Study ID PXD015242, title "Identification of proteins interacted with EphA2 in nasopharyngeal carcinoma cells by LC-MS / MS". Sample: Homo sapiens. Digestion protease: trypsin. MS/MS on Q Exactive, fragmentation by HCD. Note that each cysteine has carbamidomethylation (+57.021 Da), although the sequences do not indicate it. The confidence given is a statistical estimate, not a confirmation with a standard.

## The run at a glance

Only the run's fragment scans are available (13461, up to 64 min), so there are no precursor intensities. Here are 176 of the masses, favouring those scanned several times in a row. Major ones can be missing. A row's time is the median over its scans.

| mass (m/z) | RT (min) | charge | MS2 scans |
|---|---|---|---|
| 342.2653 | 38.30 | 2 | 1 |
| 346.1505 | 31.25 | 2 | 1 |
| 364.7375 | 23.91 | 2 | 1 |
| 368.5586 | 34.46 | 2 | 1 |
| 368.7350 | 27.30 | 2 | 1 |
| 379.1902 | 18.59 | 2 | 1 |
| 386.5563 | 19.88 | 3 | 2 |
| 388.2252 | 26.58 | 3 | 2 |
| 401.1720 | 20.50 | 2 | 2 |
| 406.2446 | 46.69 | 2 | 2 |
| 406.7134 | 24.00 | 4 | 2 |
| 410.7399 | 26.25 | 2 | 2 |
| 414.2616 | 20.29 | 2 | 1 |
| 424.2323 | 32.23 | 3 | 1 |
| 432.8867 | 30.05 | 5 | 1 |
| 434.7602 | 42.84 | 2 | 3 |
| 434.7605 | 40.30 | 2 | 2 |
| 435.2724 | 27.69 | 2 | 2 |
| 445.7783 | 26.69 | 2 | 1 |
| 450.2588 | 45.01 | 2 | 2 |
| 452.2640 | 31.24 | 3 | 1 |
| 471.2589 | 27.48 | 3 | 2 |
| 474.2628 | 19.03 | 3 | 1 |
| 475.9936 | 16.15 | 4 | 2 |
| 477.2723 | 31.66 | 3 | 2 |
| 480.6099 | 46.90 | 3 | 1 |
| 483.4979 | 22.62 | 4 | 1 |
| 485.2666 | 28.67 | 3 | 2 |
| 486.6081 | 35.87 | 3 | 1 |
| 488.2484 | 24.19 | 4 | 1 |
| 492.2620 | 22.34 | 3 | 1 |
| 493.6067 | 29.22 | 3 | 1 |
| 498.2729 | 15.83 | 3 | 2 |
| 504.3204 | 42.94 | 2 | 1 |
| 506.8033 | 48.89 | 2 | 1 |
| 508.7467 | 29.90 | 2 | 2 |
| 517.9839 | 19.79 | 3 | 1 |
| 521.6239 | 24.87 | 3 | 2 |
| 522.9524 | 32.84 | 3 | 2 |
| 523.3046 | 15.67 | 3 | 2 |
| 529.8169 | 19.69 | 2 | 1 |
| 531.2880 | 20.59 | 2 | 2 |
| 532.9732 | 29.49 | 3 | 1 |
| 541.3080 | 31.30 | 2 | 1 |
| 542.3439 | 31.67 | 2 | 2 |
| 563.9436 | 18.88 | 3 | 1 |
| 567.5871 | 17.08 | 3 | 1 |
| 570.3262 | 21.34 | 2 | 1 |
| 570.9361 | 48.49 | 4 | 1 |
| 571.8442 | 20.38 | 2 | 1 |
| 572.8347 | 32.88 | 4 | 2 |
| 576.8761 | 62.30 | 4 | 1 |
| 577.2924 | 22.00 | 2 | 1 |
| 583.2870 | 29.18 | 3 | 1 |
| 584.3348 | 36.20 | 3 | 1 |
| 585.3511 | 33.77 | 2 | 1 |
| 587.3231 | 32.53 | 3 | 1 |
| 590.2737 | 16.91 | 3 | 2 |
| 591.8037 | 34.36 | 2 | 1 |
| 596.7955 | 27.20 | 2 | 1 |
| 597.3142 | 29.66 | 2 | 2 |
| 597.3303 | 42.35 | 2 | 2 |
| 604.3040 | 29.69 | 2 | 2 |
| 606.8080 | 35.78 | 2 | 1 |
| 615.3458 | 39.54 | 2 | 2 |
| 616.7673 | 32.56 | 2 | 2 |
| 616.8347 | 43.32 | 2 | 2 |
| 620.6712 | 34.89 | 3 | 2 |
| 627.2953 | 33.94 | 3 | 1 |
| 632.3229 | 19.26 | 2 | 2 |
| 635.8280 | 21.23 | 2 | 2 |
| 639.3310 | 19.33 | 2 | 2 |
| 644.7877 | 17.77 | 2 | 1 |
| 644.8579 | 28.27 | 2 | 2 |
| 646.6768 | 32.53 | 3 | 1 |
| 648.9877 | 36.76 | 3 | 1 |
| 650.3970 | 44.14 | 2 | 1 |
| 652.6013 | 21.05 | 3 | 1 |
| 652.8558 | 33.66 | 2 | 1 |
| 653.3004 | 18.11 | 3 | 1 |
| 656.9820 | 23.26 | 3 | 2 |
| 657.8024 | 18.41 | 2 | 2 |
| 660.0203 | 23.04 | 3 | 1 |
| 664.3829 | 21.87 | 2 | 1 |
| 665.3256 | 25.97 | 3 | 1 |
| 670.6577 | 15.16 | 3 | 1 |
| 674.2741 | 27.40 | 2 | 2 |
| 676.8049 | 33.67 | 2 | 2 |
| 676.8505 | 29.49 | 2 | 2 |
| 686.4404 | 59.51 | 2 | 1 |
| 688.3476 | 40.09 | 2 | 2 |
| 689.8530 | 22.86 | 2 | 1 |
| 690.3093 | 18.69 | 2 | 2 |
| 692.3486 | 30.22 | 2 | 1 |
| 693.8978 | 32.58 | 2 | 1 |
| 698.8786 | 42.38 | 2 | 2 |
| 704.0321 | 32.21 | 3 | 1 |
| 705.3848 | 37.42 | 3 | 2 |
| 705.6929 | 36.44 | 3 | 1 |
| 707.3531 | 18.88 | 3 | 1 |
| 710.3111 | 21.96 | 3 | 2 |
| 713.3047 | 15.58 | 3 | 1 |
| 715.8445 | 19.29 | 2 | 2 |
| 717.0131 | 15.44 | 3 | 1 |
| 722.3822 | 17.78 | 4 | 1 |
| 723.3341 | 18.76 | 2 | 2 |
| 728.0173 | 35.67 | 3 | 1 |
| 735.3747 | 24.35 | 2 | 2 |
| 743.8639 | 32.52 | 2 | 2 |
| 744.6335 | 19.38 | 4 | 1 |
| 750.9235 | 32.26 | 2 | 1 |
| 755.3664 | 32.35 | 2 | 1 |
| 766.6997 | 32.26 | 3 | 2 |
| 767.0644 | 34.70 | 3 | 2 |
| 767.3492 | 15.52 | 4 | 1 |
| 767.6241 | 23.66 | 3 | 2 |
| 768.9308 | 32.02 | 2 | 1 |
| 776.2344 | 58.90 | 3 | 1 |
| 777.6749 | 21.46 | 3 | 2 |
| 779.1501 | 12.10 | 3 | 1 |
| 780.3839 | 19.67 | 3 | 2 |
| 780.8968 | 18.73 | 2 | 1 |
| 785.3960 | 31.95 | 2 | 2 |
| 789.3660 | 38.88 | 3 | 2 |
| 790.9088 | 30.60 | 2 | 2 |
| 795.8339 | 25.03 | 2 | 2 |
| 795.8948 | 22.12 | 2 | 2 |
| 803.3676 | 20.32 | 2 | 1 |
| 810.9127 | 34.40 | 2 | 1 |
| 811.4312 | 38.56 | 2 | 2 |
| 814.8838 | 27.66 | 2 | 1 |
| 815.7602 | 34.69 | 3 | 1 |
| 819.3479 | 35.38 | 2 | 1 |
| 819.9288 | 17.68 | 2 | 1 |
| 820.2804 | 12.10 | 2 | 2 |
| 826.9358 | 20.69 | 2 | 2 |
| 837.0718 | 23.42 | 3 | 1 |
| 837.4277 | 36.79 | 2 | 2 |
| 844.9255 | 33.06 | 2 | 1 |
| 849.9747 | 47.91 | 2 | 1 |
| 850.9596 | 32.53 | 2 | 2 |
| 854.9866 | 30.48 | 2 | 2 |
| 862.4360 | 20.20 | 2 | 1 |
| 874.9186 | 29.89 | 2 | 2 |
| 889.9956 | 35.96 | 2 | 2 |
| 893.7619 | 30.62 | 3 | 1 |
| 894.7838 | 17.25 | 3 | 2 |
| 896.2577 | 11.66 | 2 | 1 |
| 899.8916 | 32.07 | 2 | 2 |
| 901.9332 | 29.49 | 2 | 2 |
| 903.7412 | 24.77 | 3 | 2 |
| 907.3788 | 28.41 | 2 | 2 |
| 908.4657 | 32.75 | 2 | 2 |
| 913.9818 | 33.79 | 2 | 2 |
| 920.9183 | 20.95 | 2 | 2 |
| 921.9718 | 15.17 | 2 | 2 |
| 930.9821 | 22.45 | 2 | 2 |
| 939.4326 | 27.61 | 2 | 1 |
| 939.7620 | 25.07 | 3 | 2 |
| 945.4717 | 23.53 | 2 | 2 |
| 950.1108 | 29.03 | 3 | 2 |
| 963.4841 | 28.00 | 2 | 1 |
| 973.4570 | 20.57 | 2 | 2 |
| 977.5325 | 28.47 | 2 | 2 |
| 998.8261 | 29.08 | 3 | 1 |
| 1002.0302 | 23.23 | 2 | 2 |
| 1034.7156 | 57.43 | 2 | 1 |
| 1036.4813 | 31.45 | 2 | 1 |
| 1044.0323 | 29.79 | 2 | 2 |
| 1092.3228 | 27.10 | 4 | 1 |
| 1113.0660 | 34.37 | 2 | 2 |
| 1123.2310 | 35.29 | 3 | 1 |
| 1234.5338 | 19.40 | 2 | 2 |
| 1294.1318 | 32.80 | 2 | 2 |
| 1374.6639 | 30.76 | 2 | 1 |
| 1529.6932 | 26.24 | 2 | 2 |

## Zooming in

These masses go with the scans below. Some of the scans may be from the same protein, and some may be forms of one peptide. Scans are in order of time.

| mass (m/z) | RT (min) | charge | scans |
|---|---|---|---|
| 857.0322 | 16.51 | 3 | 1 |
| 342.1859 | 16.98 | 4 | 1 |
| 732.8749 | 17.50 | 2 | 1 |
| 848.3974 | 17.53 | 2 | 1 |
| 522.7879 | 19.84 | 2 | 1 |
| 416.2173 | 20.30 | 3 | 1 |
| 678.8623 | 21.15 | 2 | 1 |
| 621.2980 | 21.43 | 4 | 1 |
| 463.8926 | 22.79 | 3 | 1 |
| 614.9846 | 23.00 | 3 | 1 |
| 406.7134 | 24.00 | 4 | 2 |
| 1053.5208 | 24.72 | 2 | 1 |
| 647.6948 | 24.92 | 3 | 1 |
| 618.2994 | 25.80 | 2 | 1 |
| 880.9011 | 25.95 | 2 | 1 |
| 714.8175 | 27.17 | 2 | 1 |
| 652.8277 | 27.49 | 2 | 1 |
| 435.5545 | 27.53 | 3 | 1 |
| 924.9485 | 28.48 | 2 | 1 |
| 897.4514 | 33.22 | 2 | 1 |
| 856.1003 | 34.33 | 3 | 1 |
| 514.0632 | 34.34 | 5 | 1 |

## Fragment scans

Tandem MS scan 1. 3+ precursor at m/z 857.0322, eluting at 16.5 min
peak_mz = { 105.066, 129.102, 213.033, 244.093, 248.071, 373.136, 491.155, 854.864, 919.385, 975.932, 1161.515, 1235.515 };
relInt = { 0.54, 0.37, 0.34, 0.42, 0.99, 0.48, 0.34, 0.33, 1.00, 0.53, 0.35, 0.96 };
Putative IDs:
1. SCNEQIEESEKHTANYDTEER (0.90)
Peak labels:
1235.515 → y10
854.864 → y14^2
919.385 → y15^2
975.932 → y16^2
1161.515 → y19^2
248.071 → b2
491.155 → b4
244.093 → NE internal

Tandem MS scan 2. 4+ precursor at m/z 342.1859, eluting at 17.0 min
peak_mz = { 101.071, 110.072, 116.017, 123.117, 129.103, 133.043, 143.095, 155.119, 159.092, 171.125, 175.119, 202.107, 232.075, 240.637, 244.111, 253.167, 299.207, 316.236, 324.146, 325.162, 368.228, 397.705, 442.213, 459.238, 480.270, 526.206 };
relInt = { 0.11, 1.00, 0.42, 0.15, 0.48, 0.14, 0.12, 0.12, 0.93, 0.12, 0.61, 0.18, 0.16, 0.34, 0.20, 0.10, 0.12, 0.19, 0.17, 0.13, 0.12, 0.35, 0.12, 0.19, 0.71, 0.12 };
Putative IDs:
1. KVACIGAWHPAR (0.90)
Peak labels:
175.119 → y1
480.270 → y4
240.637 → y4^2
397.705 → y7^2
299.207 → b3
459.238 → b4
325.162 → y5-17^2
442.213 → b4-17
232.075 → AC internal
324.146 → WH internal
110.072 → imm(H)
133.043 → imm(C(cam))
159.092 → imm(W)

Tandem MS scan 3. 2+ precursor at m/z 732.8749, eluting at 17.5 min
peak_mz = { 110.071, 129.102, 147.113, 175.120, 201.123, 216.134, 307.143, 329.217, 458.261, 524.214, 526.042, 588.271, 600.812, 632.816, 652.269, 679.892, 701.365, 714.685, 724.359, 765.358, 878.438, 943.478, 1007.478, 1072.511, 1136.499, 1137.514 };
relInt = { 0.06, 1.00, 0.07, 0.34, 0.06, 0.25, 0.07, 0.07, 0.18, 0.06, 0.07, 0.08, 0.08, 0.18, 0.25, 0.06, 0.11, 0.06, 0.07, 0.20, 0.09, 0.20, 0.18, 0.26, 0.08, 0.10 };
Putative IDs:
1. LSKEELIQSM(ox)DR (0.99)
Peak labels:
175.120 → y1
524.214 → y4
652.269 → y5
765.358 → y6
878.438 → y7
1007.478 → y8
632.816 → y10^2
201.123 → b2
329.217 → b3
458.261 → b4
588.271 → y5-64
943.478 → y8-64
600.812 → y10-64^2
724.359 → precursor-17^2

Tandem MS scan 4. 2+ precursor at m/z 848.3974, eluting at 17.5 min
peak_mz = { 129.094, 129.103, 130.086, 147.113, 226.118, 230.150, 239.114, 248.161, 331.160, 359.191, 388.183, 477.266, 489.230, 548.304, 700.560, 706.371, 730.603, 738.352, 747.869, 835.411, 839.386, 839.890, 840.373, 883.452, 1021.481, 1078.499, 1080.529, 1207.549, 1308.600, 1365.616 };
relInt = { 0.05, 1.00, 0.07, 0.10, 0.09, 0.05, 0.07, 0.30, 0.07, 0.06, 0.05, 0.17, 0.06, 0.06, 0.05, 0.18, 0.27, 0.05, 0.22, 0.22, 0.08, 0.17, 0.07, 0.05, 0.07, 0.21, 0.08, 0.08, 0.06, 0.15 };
Putative IDs:
1. SDKGTEGWESAATQTK (0.99)
Peak labels:
147.113 → y1
248.161 → y2
477.266 → y4
548.304 → y5
706.371 → y7
835.411 → y8
1021.481 → y9
1078.499 → y10
1207.549 → y11
1308.600 → y12
1365.616 → y13
331.160 → b3
388.183 → b4
489.230 → b5
129.103 → y1-18
130.086 → y1-17
230.150 → y2-18
359.191 → y3-17
738.352 → y14-18^2
839.386 → precursor-18^2
839.890 → precursor-17^2

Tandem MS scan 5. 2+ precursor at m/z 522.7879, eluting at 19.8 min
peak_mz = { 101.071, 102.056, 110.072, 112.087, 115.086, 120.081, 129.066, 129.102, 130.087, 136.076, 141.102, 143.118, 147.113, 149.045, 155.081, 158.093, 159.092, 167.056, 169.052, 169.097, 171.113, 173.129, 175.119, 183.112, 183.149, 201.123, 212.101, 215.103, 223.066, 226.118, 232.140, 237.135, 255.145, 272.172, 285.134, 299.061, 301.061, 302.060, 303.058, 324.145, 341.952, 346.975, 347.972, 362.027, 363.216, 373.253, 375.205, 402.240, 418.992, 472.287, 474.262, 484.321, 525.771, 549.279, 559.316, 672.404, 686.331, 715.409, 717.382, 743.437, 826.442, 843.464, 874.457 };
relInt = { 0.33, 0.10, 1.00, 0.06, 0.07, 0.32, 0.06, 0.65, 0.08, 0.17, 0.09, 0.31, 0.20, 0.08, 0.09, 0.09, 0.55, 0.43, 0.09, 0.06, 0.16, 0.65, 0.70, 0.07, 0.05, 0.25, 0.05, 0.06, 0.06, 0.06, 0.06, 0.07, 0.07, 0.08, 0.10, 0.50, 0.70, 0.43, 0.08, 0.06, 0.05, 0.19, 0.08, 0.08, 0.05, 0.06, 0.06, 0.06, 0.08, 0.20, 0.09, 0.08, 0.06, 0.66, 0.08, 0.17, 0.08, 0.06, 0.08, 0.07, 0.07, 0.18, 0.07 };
Putative IDs: no peptide assigned

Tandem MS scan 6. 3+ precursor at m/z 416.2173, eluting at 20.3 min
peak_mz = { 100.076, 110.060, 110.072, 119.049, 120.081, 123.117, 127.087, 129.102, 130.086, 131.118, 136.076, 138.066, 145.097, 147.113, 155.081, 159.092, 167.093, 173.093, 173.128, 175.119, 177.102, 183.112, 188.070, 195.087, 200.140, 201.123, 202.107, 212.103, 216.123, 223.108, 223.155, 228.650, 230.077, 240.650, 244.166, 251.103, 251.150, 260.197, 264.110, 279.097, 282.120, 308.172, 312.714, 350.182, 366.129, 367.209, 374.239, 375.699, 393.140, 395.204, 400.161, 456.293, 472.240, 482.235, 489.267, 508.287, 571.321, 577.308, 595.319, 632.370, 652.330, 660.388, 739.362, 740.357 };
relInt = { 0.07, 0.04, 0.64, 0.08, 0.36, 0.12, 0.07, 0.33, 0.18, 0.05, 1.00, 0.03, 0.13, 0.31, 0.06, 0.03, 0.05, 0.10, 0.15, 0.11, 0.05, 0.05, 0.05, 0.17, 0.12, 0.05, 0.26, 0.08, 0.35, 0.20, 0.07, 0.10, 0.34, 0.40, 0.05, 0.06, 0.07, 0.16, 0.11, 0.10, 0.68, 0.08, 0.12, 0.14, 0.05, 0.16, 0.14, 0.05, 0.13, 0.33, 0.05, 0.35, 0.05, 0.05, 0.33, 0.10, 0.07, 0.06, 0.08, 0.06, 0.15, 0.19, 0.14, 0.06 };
Putative IDs:
1. SGHILSYDNIK (0.90)
Peak labels:
147.113 → y1
260.197 → y2
374.239 → y3
489.267 → y4
652.330 → y5
739.362 → y6
282.120 → b3
395.204 → b4
508.287 → b5
595.319 → b6
129.102 → y1-18
130.086 → y1-17
472.240 → y4-17
264.110 → b3-18
577.308 → b6-18
367.209 → a4
167.093 → GH-28 internal
173.128 → LS-28 internal
183.112 → LS-18 internal
195.087 → GH internal
201.123 → LS internal
223.108 → SY-28 internal
223.155 → HI-28 internal
230.077 → DN internal
251.103 → SY internal
251.150 → HI internal
279.097 → YD internal
308.172 → GHI internal
366.129 → SYD internal
393.140 → YDN internal
110.072 → imm(H)
136.076 → imm(Y)

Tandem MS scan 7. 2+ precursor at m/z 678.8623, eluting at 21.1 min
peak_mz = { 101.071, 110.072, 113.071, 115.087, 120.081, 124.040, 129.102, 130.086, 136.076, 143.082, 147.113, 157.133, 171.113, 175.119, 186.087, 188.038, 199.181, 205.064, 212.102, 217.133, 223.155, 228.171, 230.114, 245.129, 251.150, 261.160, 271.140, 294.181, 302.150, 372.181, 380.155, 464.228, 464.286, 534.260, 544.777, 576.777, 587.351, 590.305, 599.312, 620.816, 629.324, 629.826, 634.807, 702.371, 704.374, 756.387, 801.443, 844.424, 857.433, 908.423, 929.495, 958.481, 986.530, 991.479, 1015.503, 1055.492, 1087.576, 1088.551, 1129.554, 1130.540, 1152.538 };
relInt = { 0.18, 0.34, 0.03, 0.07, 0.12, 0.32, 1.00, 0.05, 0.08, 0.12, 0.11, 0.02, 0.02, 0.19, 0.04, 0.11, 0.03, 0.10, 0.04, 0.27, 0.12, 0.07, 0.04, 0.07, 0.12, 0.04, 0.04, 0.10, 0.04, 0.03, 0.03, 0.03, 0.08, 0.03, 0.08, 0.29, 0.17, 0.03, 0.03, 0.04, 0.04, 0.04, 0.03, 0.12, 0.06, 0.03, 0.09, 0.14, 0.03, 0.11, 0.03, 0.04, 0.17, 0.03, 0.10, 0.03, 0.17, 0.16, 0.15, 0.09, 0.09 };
Putative IDs:
1. VKNGTTYEGIFK (0.99)
Peak labels:
147.113 → y1
294.181 → y2
464.286 → y4
756.387 → y6
857.433 → y7
958.481 → y8
1015.503 → y9
1129.554 → y10
629.324 → y11^2
228.171 → b2
129.102 → y1-18
130.086 → y1-17
620.816 → y11-17^2
120.081 → imm(F)
136.076 → imm(Y)
629.826 → y11^2+i

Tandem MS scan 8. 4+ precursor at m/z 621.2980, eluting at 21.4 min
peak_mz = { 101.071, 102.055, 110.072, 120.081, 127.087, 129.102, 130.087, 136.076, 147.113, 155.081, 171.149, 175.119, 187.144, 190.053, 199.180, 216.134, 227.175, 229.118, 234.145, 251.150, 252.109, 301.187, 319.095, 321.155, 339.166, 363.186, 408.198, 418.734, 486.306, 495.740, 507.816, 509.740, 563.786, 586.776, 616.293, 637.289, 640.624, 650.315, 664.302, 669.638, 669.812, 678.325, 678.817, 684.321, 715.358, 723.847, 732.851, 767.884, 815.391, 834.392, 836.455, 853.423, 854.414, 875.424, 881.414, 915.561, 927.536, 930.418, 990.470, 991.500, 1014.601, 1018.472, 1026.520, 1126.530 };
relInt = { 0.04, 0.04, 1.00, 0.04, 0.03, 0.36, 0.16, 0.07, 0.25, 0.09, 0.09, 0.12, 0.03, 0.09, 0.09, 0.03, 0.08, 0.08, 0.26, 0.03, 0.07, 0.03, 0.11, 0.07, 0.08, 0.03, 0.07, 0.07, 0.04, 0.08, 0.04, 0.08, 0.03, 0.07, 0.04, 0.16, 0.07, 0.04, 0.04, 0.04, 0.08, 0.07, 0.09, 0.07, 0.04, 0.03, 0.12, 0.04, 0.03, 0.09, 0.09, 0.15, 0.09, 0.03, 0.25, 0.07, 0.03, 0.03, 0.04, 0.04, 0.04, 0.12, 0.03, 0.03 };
Putative IDs:
1. RTSYEPFHPGPSPVDHDSLESK (0.99)
Peak labels:
147.113 → y1
234.145 → y2
363.186 → y3
678.325 → y6
815.391 → y7
408.198 → y7^2
930.418 → y8
1126.530 → y10
684.321 → y13^2
732.851 → y14^2
637.289 → b5
881.414 → b7
1018.472 → b8
509.740 → b8^2
586.776 → b10^2
678.817 → b12^2
834.392 → b15^2
640.624 → b17^3
669.638 → b18^3
129.102 → y1-18
130.087 → y1-17
216.134 → y2-18
723.847 → y14-18^2
669.812 → b12-18^2
767.884 → b14-18^2
853.423 → a7
990.470 → a8
127.087 → PG-28 internal
155.081 → PG internal
339.166 → PGPS internal
102.055 → imm(E)
110.072 → imm(H)
120.081 → imm(F)
136.076 → imm(Y)

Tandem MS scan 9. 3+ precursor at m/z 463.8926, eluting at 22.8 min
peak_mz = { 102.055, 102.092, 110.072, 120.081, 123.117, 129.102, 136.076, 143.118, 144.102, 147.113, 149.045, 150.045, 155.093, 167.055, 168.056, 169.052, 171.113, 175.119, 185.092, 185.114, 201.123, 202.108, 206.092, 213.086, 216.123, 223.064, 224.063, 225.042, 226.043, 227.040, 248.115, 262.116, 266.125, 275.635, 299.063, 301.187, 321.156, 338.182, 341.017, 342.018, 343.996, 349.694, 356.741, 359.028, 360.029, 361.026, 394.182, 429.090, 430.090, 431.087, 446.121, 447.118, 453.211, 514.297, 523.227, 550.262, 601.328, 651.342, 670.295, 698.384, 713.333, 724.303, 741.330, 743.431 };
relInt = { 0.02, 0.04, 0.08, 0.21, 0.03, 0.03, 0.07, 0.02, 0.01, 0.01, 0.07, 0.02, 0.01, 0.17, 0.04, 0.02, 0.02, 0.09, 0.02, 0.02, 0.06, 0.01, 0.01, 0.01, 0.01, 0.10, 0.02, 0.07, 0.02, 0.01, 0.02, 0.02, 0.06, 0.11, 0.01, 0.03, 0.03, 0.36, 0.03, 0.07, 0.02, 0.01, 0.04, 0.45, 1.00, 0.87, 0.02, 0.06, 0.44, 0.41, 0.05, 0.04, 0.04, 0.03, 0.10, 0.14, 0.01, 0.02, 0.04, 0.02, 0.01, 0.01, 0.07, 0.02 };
Putative IDs:
1. HQQEFAVPDYR (0.99)
Peak labels:
175.119 → y1
338.182 → y2
453.211 → y3
550.262 → y4
275.635 → y4^2
266.125 → b2
394.182 → b3
523.227 → b4
262.116 → b4^2
670.295 → b5
741.330 → b6
321.156 → y2-17
248.115 → b2-18
724.303 → b6-17
713.333 → a6
102.055 → imm(E)
110.072 → imm(H)
120.081 → imm(F)
136.076 → imm(Y)

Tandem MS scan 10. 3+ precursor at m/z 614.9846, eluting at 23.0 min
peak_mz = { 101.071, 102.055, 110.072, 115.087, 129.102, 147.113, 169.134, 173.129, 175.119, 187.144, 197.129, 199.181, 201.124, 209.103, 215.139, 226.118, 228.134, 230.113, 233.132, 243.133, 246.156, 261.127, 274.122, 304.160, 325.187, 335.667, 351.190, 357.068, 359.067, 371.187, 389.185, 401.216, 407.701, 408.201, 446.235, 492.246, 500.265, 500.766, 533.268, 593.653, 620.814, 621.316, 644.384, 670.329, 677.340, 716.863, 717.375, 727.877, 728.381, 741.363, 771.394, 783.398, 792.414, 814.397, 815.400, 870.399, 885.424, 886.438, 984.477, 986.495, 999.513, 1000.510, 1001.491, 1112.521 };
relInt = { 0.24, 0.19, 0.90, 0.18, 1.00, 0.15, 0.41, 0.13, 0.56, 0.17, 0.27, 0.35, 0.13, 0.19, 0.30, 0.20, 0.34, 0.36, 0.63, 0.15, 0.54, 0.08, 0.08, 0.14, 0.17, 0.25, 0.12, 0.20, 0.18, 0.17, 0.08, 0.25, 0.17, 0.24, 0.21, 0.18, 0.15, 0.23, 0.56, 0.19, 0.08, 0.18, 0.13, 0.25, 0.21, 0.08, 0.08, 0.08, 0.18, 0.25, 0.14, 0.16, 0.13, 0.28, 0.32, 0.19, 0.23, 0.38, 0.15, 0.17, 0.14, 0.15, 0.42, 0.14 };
Putative IDs:
1. M(ox)LQTLKELEAHSAEAR (0.99)
Peak labels:
175.119 → y1
246.156 → y2
446.235 → y4
533.268 → y5
670.329 → y6
335.667 → y6^2
741.363 → y7
371.187 → y7^2
870.399 → y8
492.246 → y9^2
1112.521 → y10
620.814 → y11^2
727.877 → y13^2
261.127 → b2
389.185 → b3
783.398 → y14-17^2
197.129 → b2-64
325.187 → b3-64
233.132 → a2
593.653 → precursor-64^3
101.071 → imm(Q)
102.055 → imm(E)
110.072 → imm(H)

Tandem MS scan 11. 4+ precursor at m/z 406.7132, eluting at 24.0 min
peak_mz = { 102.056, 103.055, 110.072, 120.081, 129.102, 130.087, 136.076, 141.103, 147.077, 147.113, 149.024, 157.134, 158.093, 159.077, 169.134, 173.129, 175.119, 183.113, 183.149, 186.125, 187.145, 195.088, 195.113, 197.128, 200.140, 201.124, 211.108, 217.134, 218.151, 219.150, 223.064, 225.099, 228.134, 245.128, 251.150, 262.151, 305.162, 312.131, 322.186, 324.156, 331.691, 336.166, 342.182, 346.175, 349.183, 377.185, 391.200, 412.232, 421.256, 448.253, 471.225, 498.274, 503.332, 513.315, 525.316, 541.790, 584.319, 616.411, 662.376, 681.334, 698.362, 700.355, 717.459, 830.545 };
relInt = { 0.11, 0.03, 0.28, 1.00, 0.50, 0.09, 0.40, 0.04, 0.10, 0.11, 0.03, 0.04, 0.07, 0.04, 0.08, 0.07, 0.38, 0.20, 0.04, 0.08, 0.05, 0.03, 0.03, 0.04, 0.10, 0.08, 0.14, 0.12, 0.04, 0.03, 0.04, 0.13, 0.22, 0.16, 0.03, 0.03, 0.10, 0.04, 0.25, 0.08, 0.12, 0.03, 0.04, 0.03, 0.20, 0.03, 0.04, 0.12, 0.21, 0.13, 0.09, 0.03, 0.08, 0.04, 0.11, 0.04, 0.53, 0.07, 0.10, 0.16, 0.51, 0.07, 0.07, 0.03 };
Putative IDs:
1. FPPEASGYLHIGHAK (0.99)
Peak labels:
147.113 → y1
218.151 → y2
412.232 → y4
525.316 → y5
662.376 → y6
331.691 → y6^2
498.274 → y9^2
541.790 → y10^2
245.128 → b2
342.182 → b3
471.225 → b4
129.102 → y1-18
130.087 → y1-17
200.140 → y2-18
201.124 → y2-17
217.134 → a2
324.156 → PPE internal
421.256 → LHIG internal
102.056 → imm(E)
110.072 → imm(H)
120.081 → imm(F)
136.076 → imm(Y)

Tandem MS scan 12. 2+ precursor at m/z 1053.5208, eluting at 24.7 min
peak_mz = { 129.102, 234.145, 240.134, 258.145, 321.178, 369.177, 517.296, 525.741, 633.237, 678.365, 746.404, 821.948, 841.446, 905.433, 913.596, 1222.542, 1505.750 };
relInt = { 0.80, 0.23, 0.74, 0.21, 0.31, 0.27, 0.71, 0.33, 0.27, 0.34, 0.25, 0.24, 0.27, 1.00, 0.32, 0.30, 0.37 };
Putative IDs:
1. EKEVDGLLTSEPM(ox)GSPVSSK (0.90)
Peak labels:
234.145 → y2
321.178 → y3
517.296 → y5
905.433 → y9
1222.542 → y12
1505.750 → y15
258.145 → b2
129.102 → y1-18
841.446 → y9-64
240.134 → b2-18
369.177 → b3-18

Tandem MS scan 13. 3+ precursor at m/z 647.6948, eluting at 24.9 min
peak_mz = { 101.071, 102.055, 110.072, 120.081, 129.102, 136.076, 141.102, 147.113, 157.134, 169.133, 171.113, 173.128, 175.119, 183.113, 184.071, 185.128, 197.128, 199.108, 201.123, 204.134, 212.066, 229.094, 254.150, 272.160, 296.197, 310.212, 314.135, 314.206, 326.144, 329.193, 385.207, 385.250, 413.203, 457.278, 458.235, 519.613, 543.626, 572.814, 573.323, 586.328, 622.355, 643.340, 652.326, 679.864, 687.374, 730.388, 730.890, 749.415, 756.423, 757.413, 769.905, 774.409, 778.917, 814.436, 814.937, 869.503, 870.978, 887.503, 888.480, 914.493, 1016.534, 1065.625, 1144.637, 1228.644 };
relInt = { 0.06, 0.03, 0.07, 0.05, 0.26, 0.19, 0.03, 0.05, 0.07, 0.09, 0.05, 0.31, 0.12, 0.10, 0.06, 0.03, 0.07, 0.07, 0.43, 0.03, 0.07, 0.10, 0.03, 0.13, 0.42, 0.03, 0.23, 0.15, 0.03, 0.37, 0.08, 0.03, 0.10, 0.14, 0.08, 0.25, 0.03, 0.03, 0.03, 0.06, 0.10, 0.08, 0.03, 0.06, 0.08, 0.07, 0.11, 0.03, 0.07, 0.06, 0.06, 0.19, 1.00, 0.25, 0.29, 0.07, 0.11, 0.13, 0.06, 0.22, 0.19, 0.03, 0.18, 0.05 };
Putative IDs:
1. ISLAPTDVKELSTKEPGR (0.99)
Peak labels:
175.119 → y1
329.193 → y3
458.235 → y4
586.328 → y5
687.374 → y6
774.409 → y7
887.503 → y8
1016.534 → y9
1144.637 → y10
572.814 → y10^2
622.355 → y11^2
679.864 → y12^2
730.388 → y13^2
778.917 → y14^2
814.436 → y15^2
870.978 → y16^2
914.493 → y17^2
201.123 → b2
314.206 → b3
385.250 → b4
769.905 → y14-18^2
183.113 → b2-18
296.197 → b3-18
173.128 → a2
157.134 → LA-28 internal
171.113 → PT-28 internal
185.128 → LA internal
199.108 → PT internal
254.150 → SLA-18 internal
272.160 → SLA internal
314.135 → PTD internal
413.203 → PTDV internal
102.055 → imm(E)
730.890 → y13^2+i
814.937 → y15^2+i

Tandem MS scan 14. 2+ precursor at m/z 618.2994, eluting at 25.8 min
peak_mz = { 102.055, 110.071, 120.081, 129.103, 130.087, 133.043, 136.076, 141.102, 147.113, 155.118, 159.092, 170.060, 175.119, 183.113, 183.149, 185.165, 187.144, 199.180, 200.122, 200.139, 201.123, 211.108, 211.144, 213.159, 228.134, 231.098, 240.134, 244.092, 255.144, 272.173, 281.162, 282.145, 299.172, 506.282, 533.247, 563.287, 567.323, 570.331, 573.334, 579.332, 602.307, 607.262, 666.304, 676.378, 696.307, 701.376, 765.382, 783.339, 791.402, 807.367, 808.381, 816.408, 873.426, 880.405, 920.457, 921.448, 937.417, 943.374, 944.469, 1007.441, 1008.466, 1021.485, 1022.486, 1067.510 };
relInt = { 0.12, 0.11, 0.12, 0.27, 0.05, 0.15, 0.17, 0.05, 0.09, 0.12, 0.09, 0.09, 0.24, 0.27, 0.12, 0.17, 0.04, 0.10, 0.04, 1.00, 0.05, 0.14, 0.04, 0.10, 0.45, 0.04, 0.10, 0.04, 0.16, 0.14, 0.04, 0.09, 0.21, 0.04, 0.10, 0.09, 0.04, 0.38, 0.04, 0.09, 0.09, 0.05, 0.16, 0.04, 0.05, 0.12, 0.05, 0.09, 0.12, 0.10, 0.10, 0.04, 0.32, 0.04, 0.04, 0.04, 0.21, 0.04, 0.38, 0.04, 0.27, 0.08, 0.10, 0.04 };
Putative IDs:
1. NLAGDVCAIM(ox)R (0.99)
Peak labels:
175.119 → y1
506.282 → y4
666.304 → y5
765.382 → y6
880.405 → y7
937.417 → y8
1008.466 → y9
228.134 → b2
299.172 → b3
602.307 → y5-64
701.376 → y6-64
816.408 → y7-64
873.426 → y8-64
944.469 → y9-64
211.108 → b2-17
281.162 → b3-18
282.145 → b3-17
783.339 → b8-18
200.139 → a2
244.092 → AGD internal
133.043 → imm(C(cam))

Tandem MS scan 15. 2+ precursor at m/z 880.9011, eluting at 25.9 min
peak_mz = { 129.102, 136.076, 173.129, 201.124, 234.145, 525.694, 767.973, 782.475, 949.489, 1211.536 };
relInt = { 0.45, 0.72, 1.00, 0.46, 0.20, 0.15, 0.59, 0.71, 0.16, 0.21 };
Putative IDs:
1. TVYDADM(ox)DLTASEVSK (0.90)
Peak labels:
234.145 → y2
949.489 → y9
1211.536 → y11
201.124 → b2
129.102 → y1-18
173.129 → a2
136.076 → imm(Y)

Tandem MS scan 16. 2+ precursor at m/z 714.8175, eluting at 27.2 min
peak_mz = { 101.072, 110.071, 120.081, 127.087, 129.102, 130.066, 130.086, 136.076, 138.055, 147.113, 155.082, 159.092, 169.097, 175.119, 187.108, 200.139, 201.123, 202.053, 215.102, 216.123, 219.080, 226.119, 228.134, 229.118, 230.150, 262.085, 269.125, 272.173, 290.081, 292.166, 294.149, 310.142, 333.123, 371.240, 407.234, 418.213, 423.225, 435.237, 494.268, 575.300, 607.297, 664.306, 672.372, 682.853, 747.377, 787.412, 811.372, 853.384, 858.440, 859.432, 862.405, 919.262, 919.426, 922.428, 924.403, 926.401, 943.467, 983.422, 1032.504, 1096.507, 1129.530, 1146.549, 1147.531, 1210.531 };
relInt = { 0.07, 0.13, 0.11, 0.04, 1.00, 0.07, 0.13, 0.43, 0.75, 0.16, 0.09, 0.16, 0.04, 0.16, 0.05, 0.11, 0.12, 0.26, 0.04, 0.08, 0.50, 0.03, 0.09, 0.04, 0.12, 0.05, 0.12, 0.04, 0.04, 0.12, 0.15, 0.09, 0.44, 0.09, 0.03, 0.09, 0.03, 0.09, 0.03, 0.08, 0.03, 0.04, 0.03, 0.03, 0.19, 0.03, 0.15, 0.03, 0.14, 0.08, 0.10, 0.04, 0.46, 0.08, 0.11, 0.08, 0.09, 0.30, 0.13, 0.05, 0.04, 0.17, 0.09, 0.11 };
Putative IDs:
1. AM(ox)NLGDFNDIM(ox)R (0.99)
Peak labels:
175.119 → y1
435.237 → y3
664.306 → y5
811.372 → y6
926.401 → y7
983.422 → y8
1096.507 → y9
219.080 → b2
333.123 → b3
371.240 → y3-64
418.213 → y3-17
747.377 → y6-64
862.405 → y7-64
919.426 → y8-64
1032.504 → y9-64
1146.549 → y10-64
155.082 → b2-64
269.125 → b3-64
120.081 → imm(F)

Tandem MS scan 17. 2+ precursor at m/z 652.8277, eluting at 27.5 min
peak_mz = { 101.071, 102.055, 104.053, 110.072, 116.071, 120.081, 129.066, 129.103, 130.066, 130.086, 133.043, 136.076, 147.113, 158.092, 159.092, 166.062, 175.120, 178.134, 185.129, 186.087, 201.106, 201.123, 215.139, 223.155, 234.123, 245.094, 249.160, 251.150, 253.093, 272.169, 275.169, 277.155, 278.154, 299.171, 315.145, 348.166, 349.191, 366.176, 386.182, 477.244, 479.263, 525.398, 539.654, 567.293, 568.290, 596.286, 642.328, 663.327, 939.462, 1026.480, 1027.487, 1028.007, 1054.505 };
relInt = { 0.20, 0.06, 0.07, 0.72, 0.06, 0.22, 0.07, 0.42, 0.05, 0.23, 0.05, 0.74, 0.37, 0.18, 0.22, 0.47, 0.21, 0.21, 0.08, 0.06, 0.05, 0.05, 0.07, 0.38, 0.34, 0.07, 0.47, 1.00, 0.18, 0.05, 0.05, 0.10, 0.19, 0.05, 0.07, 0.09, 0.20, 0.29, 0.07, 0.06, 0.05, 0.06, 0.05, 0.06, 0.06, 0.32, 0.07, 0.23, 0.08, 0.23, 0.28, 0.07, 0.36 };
Putative IDs:
1. LHDLYWQAMK (0.99)
Peak labels:
147.113 → y1
278.154 → y2
349.191 → y3
477.244 → y4
663.327 → y5
939.462 → y7
1054.505 → y8
596.286 → y9^2
251.150 → b2
366.176 → b3
479.263 → b4
642.328 → b5
1027.487 → b8
129.103 → y1-18
130.086 → y1-17
348.166 → b3-18
223.155 → a2
249.160 → LY-28 internal
253.093 → HD internal
277.155 → LY internal
315.145 → WQ internal
386.182 → WQA internal
101.071 → imm(Q)
104.053 → imm(M)
110.072 → imm(H)
136.076 → imm(Y)
159.092 → imm(W)

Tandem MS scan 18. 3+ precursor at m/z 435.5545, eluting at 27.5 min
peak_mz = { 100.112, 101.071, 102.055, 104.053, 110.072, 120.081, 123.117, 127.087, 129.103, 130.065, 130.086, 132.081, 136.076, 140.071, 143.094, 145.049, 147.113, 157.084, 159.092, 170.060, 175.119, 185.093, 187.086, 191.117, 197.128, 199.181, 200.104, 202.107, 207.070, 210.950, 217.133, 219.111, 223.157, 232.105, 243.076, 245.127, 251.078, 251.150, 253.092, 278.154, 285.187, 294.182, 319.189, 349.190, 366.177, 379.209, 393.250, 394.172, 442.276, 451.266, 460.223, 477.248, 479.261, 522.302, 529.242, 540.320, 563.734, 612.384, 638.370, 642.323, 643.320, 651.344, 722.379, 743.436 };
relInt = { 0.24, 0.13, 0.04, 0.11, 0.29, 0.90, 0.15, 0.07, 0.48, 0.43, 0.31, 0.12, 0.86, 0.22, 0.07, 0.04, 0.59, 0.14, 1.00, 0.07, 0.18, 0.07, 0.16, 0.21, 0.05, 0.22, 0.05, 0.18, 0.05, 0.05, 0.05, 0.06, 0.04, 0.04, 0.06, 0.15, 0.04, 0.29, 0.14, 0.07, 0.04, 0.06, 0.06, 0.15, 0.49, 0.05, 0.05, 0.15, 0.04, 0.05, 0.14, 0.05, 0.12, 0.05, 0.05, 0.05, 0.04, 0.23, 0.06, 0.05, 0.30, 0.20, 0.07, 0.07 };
Same neutral mass as scan 17, in a different charge state and at about the same time. The peaks in common include that scan's b2, b3, b4, b5, y1, y2, y3 and y4.
Putative IDs:
1. LHDLYWQAMK (0.99)
Peak labels:
147.113 → y1
278.154 → y2
349.190 → y3
477.248 → y4
251.150 → b2
366.177 → b3
479.261 → b4
642.323 → b5
129.103 → y1-18
130.086 → y1-17
460.223 → y4-17
223.157 → a2
451.266 → a4
200.104 → QA internal
253.092 → HD internal
529.242 → HDLY internal
101.071 → imm(Q)
104.053 → imm(M)
110.072 → imm(H)
136.076 → imm(Y)
159.092 → imm(W)

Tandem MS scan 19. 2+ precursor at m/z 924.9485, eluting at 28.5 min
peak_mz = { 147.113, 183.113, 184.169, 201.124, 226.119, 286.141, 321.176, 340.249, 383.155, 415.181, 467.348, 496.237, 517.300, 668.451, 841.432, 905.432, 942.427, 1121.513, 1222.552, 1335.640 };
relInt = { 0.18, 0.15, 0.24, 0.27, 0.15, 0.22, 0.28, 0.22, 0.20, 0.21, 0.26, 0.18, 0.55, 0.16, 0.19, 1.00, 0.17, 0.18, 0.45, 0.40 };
Compared with scan 12, this peptide measures about 257.14 Da lighter. Shared peaks include that scan's y3, y5, y9 and y12.
Putative IDs:
1. EVDGLLTSEPM(ox)GSPVSSK (0.90)
Peak labels:
147.113 → y1
321.176 → y3
517.300 → y5
905.432 → y9
1121.513 → y11
1222.552 → y12
1335.640 → y13
383.155 → b4-18
496.237 → b5-18
201.124 → a2
286.141 → DGL internal
415.181 → TSEP internal

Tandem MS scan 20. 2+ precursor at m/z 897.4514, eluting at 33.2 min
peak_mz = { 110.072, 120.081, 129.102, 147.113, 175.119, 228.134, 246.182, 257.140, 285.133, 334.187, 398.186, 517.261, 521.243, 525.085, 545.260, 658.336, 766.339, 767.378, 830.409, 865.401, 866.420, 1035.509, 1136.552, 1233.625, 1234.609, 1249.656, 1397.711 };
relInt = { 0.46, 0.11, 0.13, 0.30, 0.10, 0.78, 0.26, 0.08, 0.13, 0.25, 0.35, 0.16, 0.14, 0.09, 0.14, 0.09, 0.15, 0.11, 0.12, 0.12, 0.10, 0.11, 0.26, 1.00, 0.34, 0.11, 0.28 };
Putative IDs:
1. M(ox)LHFLTAVVGSTCDVK (0.99)
Peak labels:
147.113 → y1
246.182 → y2
521.243 → y4
766.339 → y7
865.401 → y8
1035.509 → y10
1136.552 → y11
1249.656 → y12
767.378 → y14^2
398.186 → b3
545.260 → b4
658.336 → b5
830.409 → b7
129.102 → y1-18
334.187 → b3-64
517.261 → a4
257.140 → HF-28 internal
285.133 → HF internal
110.072 → imm(H)
120.081 → imm(F)

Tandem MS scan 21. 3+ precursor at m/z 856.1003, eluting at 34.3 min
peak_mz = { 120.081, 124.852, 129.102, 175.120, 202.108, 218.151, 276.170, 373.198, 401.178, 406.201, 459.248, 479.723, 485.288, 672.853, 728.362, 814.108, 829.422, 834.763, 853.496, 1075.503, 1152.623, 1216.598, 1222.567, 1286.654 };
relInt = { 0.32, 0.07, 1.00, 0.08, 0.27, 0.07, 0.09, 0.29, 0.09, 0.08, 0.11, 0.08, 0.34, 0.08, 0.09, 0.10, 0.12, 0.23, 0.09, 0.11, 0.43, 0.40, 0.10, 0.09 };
Putative IDs:
1. REDIVDTM(ox)VFKPSDVM(ox)LVHFR (0.90)
Peak labels:
175.120 → y1
459.248 → y3
1216.598 → y10
672.853 → y11^2
401.178 → b3
728.362 → b6
1075.503 → b9
1222.567 → b10
853.496 → y7-64
406.201 → b7-18^2
479.723 → b8-18^2
834.763 → precursor-64^3
120.081 → imm(F)

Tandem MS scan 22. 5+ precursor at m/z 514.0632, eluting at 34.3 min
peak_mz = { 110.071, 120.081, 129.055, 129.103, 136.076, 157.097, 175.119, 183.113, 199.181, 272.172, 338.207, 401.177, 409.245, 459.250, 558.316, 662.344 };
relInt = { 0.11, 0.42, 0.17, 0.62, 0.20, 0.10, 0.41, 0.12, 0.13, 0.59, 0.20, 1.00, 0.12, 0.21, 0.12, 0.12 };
Same neutral mass as scan 21, at another charge and at about the same time. The peaks in common include that scan's b3, y1 and y3.
Putative IDs:
1. REDIVDTM(ox)VFKPSDVM(ox)LVHFR (0.60)
Peak labels:
175.119 → y1
459.250 → y3
558.316 → y4
401.177 → b3
110.071 → imm(H)
120.081 → imm(F)

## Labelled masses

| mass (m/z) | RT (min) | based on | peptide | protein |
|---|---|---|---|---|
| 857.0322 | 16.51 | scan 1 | SCNEQIEESEKHTANYDTEER | SCAF11 |
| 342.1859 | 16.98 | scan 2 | KVACIGAWHPAR | RPL3 (or a close relative) |
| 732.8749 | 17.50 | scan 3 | LSKEELIQSM(ox)DR | NCOR1 |
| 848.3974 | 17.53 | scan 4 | SDKGTEGWESAATQTK | TNRC6B |
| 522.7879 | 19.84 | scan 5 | not assigned | - |
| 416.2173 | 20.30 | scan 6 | SGHILSYDNIK | NCOR1 |
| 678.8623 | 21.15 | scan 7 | VKNGTTYEGIFK | ATXN2L |
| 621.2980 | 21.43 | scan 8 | RTSYEPFHPGPSPVDHDSLESK | NCOR1 |
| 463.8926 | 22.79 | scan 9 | HQQEFAVPDYR | NCOR1 |
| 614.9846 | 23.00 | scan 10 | M(ox)LQTLKELEAHSAEAR | MYBBP1A |
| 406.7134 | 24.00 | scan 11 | FPPEASGYLHIGHAK | EPRS1 |
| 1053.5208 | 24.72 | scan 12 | EKEVDGLLTSEPM(ox)GSPVSSK | ATXN2L |
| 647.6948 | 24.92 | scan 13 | ISLAPTDVKELSTKEPGR | ATXN2L |
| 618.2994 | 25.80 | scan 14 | NLAGDVCAIM(ox)R | SMARCC2 |
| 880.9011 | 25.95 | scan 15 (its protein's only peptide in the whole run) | TVYDADM(ox)DLTASEVSK | SGO2 (rests on one peptide) |
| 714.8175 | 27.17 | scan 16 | AM(ox)NLGDFNDIM(ox)R | TNRC6B |
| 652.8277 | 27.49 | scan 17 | LHDLYWQAMK | MYBBP1A |
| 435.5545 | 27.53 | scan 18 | LHDLYWQAMK | MYBBP1A |
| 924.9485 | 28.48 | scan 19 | EVDGLLTSEPM(ox)GSPVSSK | ATXN2L |
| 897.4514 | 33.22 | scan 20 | M(ox)LHFLTAVVGSTCDVK | ATXN2L |
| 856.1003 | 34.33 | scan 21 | REDIVDTM(ox)VFKPSDVM(ox)LVHFR | ATXN2L |
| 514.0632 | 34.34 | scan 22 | REDIVDTM(ox)VFKPSDVM(ox)LVHFR (uncertain) | ATXN2L, if the peptide is right |

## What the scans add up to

- Scans 3, 6, 8 and 9: 4 peptides of Nuclear receptor corepressor 1 (NCOR1, O75376). These scans cover residues 34-44, 86-107, 176-187 and 1216-1226 of its 2440 residues.
- Scans 4 and 16: 2 peptides of Trinucleotide repeat-containing gene 6B protein (TNRC6B, Q9UPQ9). These scans cover residues 646-661 and 1101-1112 of its 1833 residues.
- Scans 7, 12, 13, 19, 20 and 21: 6 peptides of Ataxin-2-like protein (ATXN2L, Q8WWM7). These scans cover residues 123-150, 176-196, 499-516 and 580-599 of its 1075 residues. Scan 22 may belong here too.
- Scans 10, 17 and 18: 2 peptides of Myb-binding protein 1A (MYBBP1A, Q9BQG0). These scans cover residues 576-591 and 1131-1140 of its 1328 residues.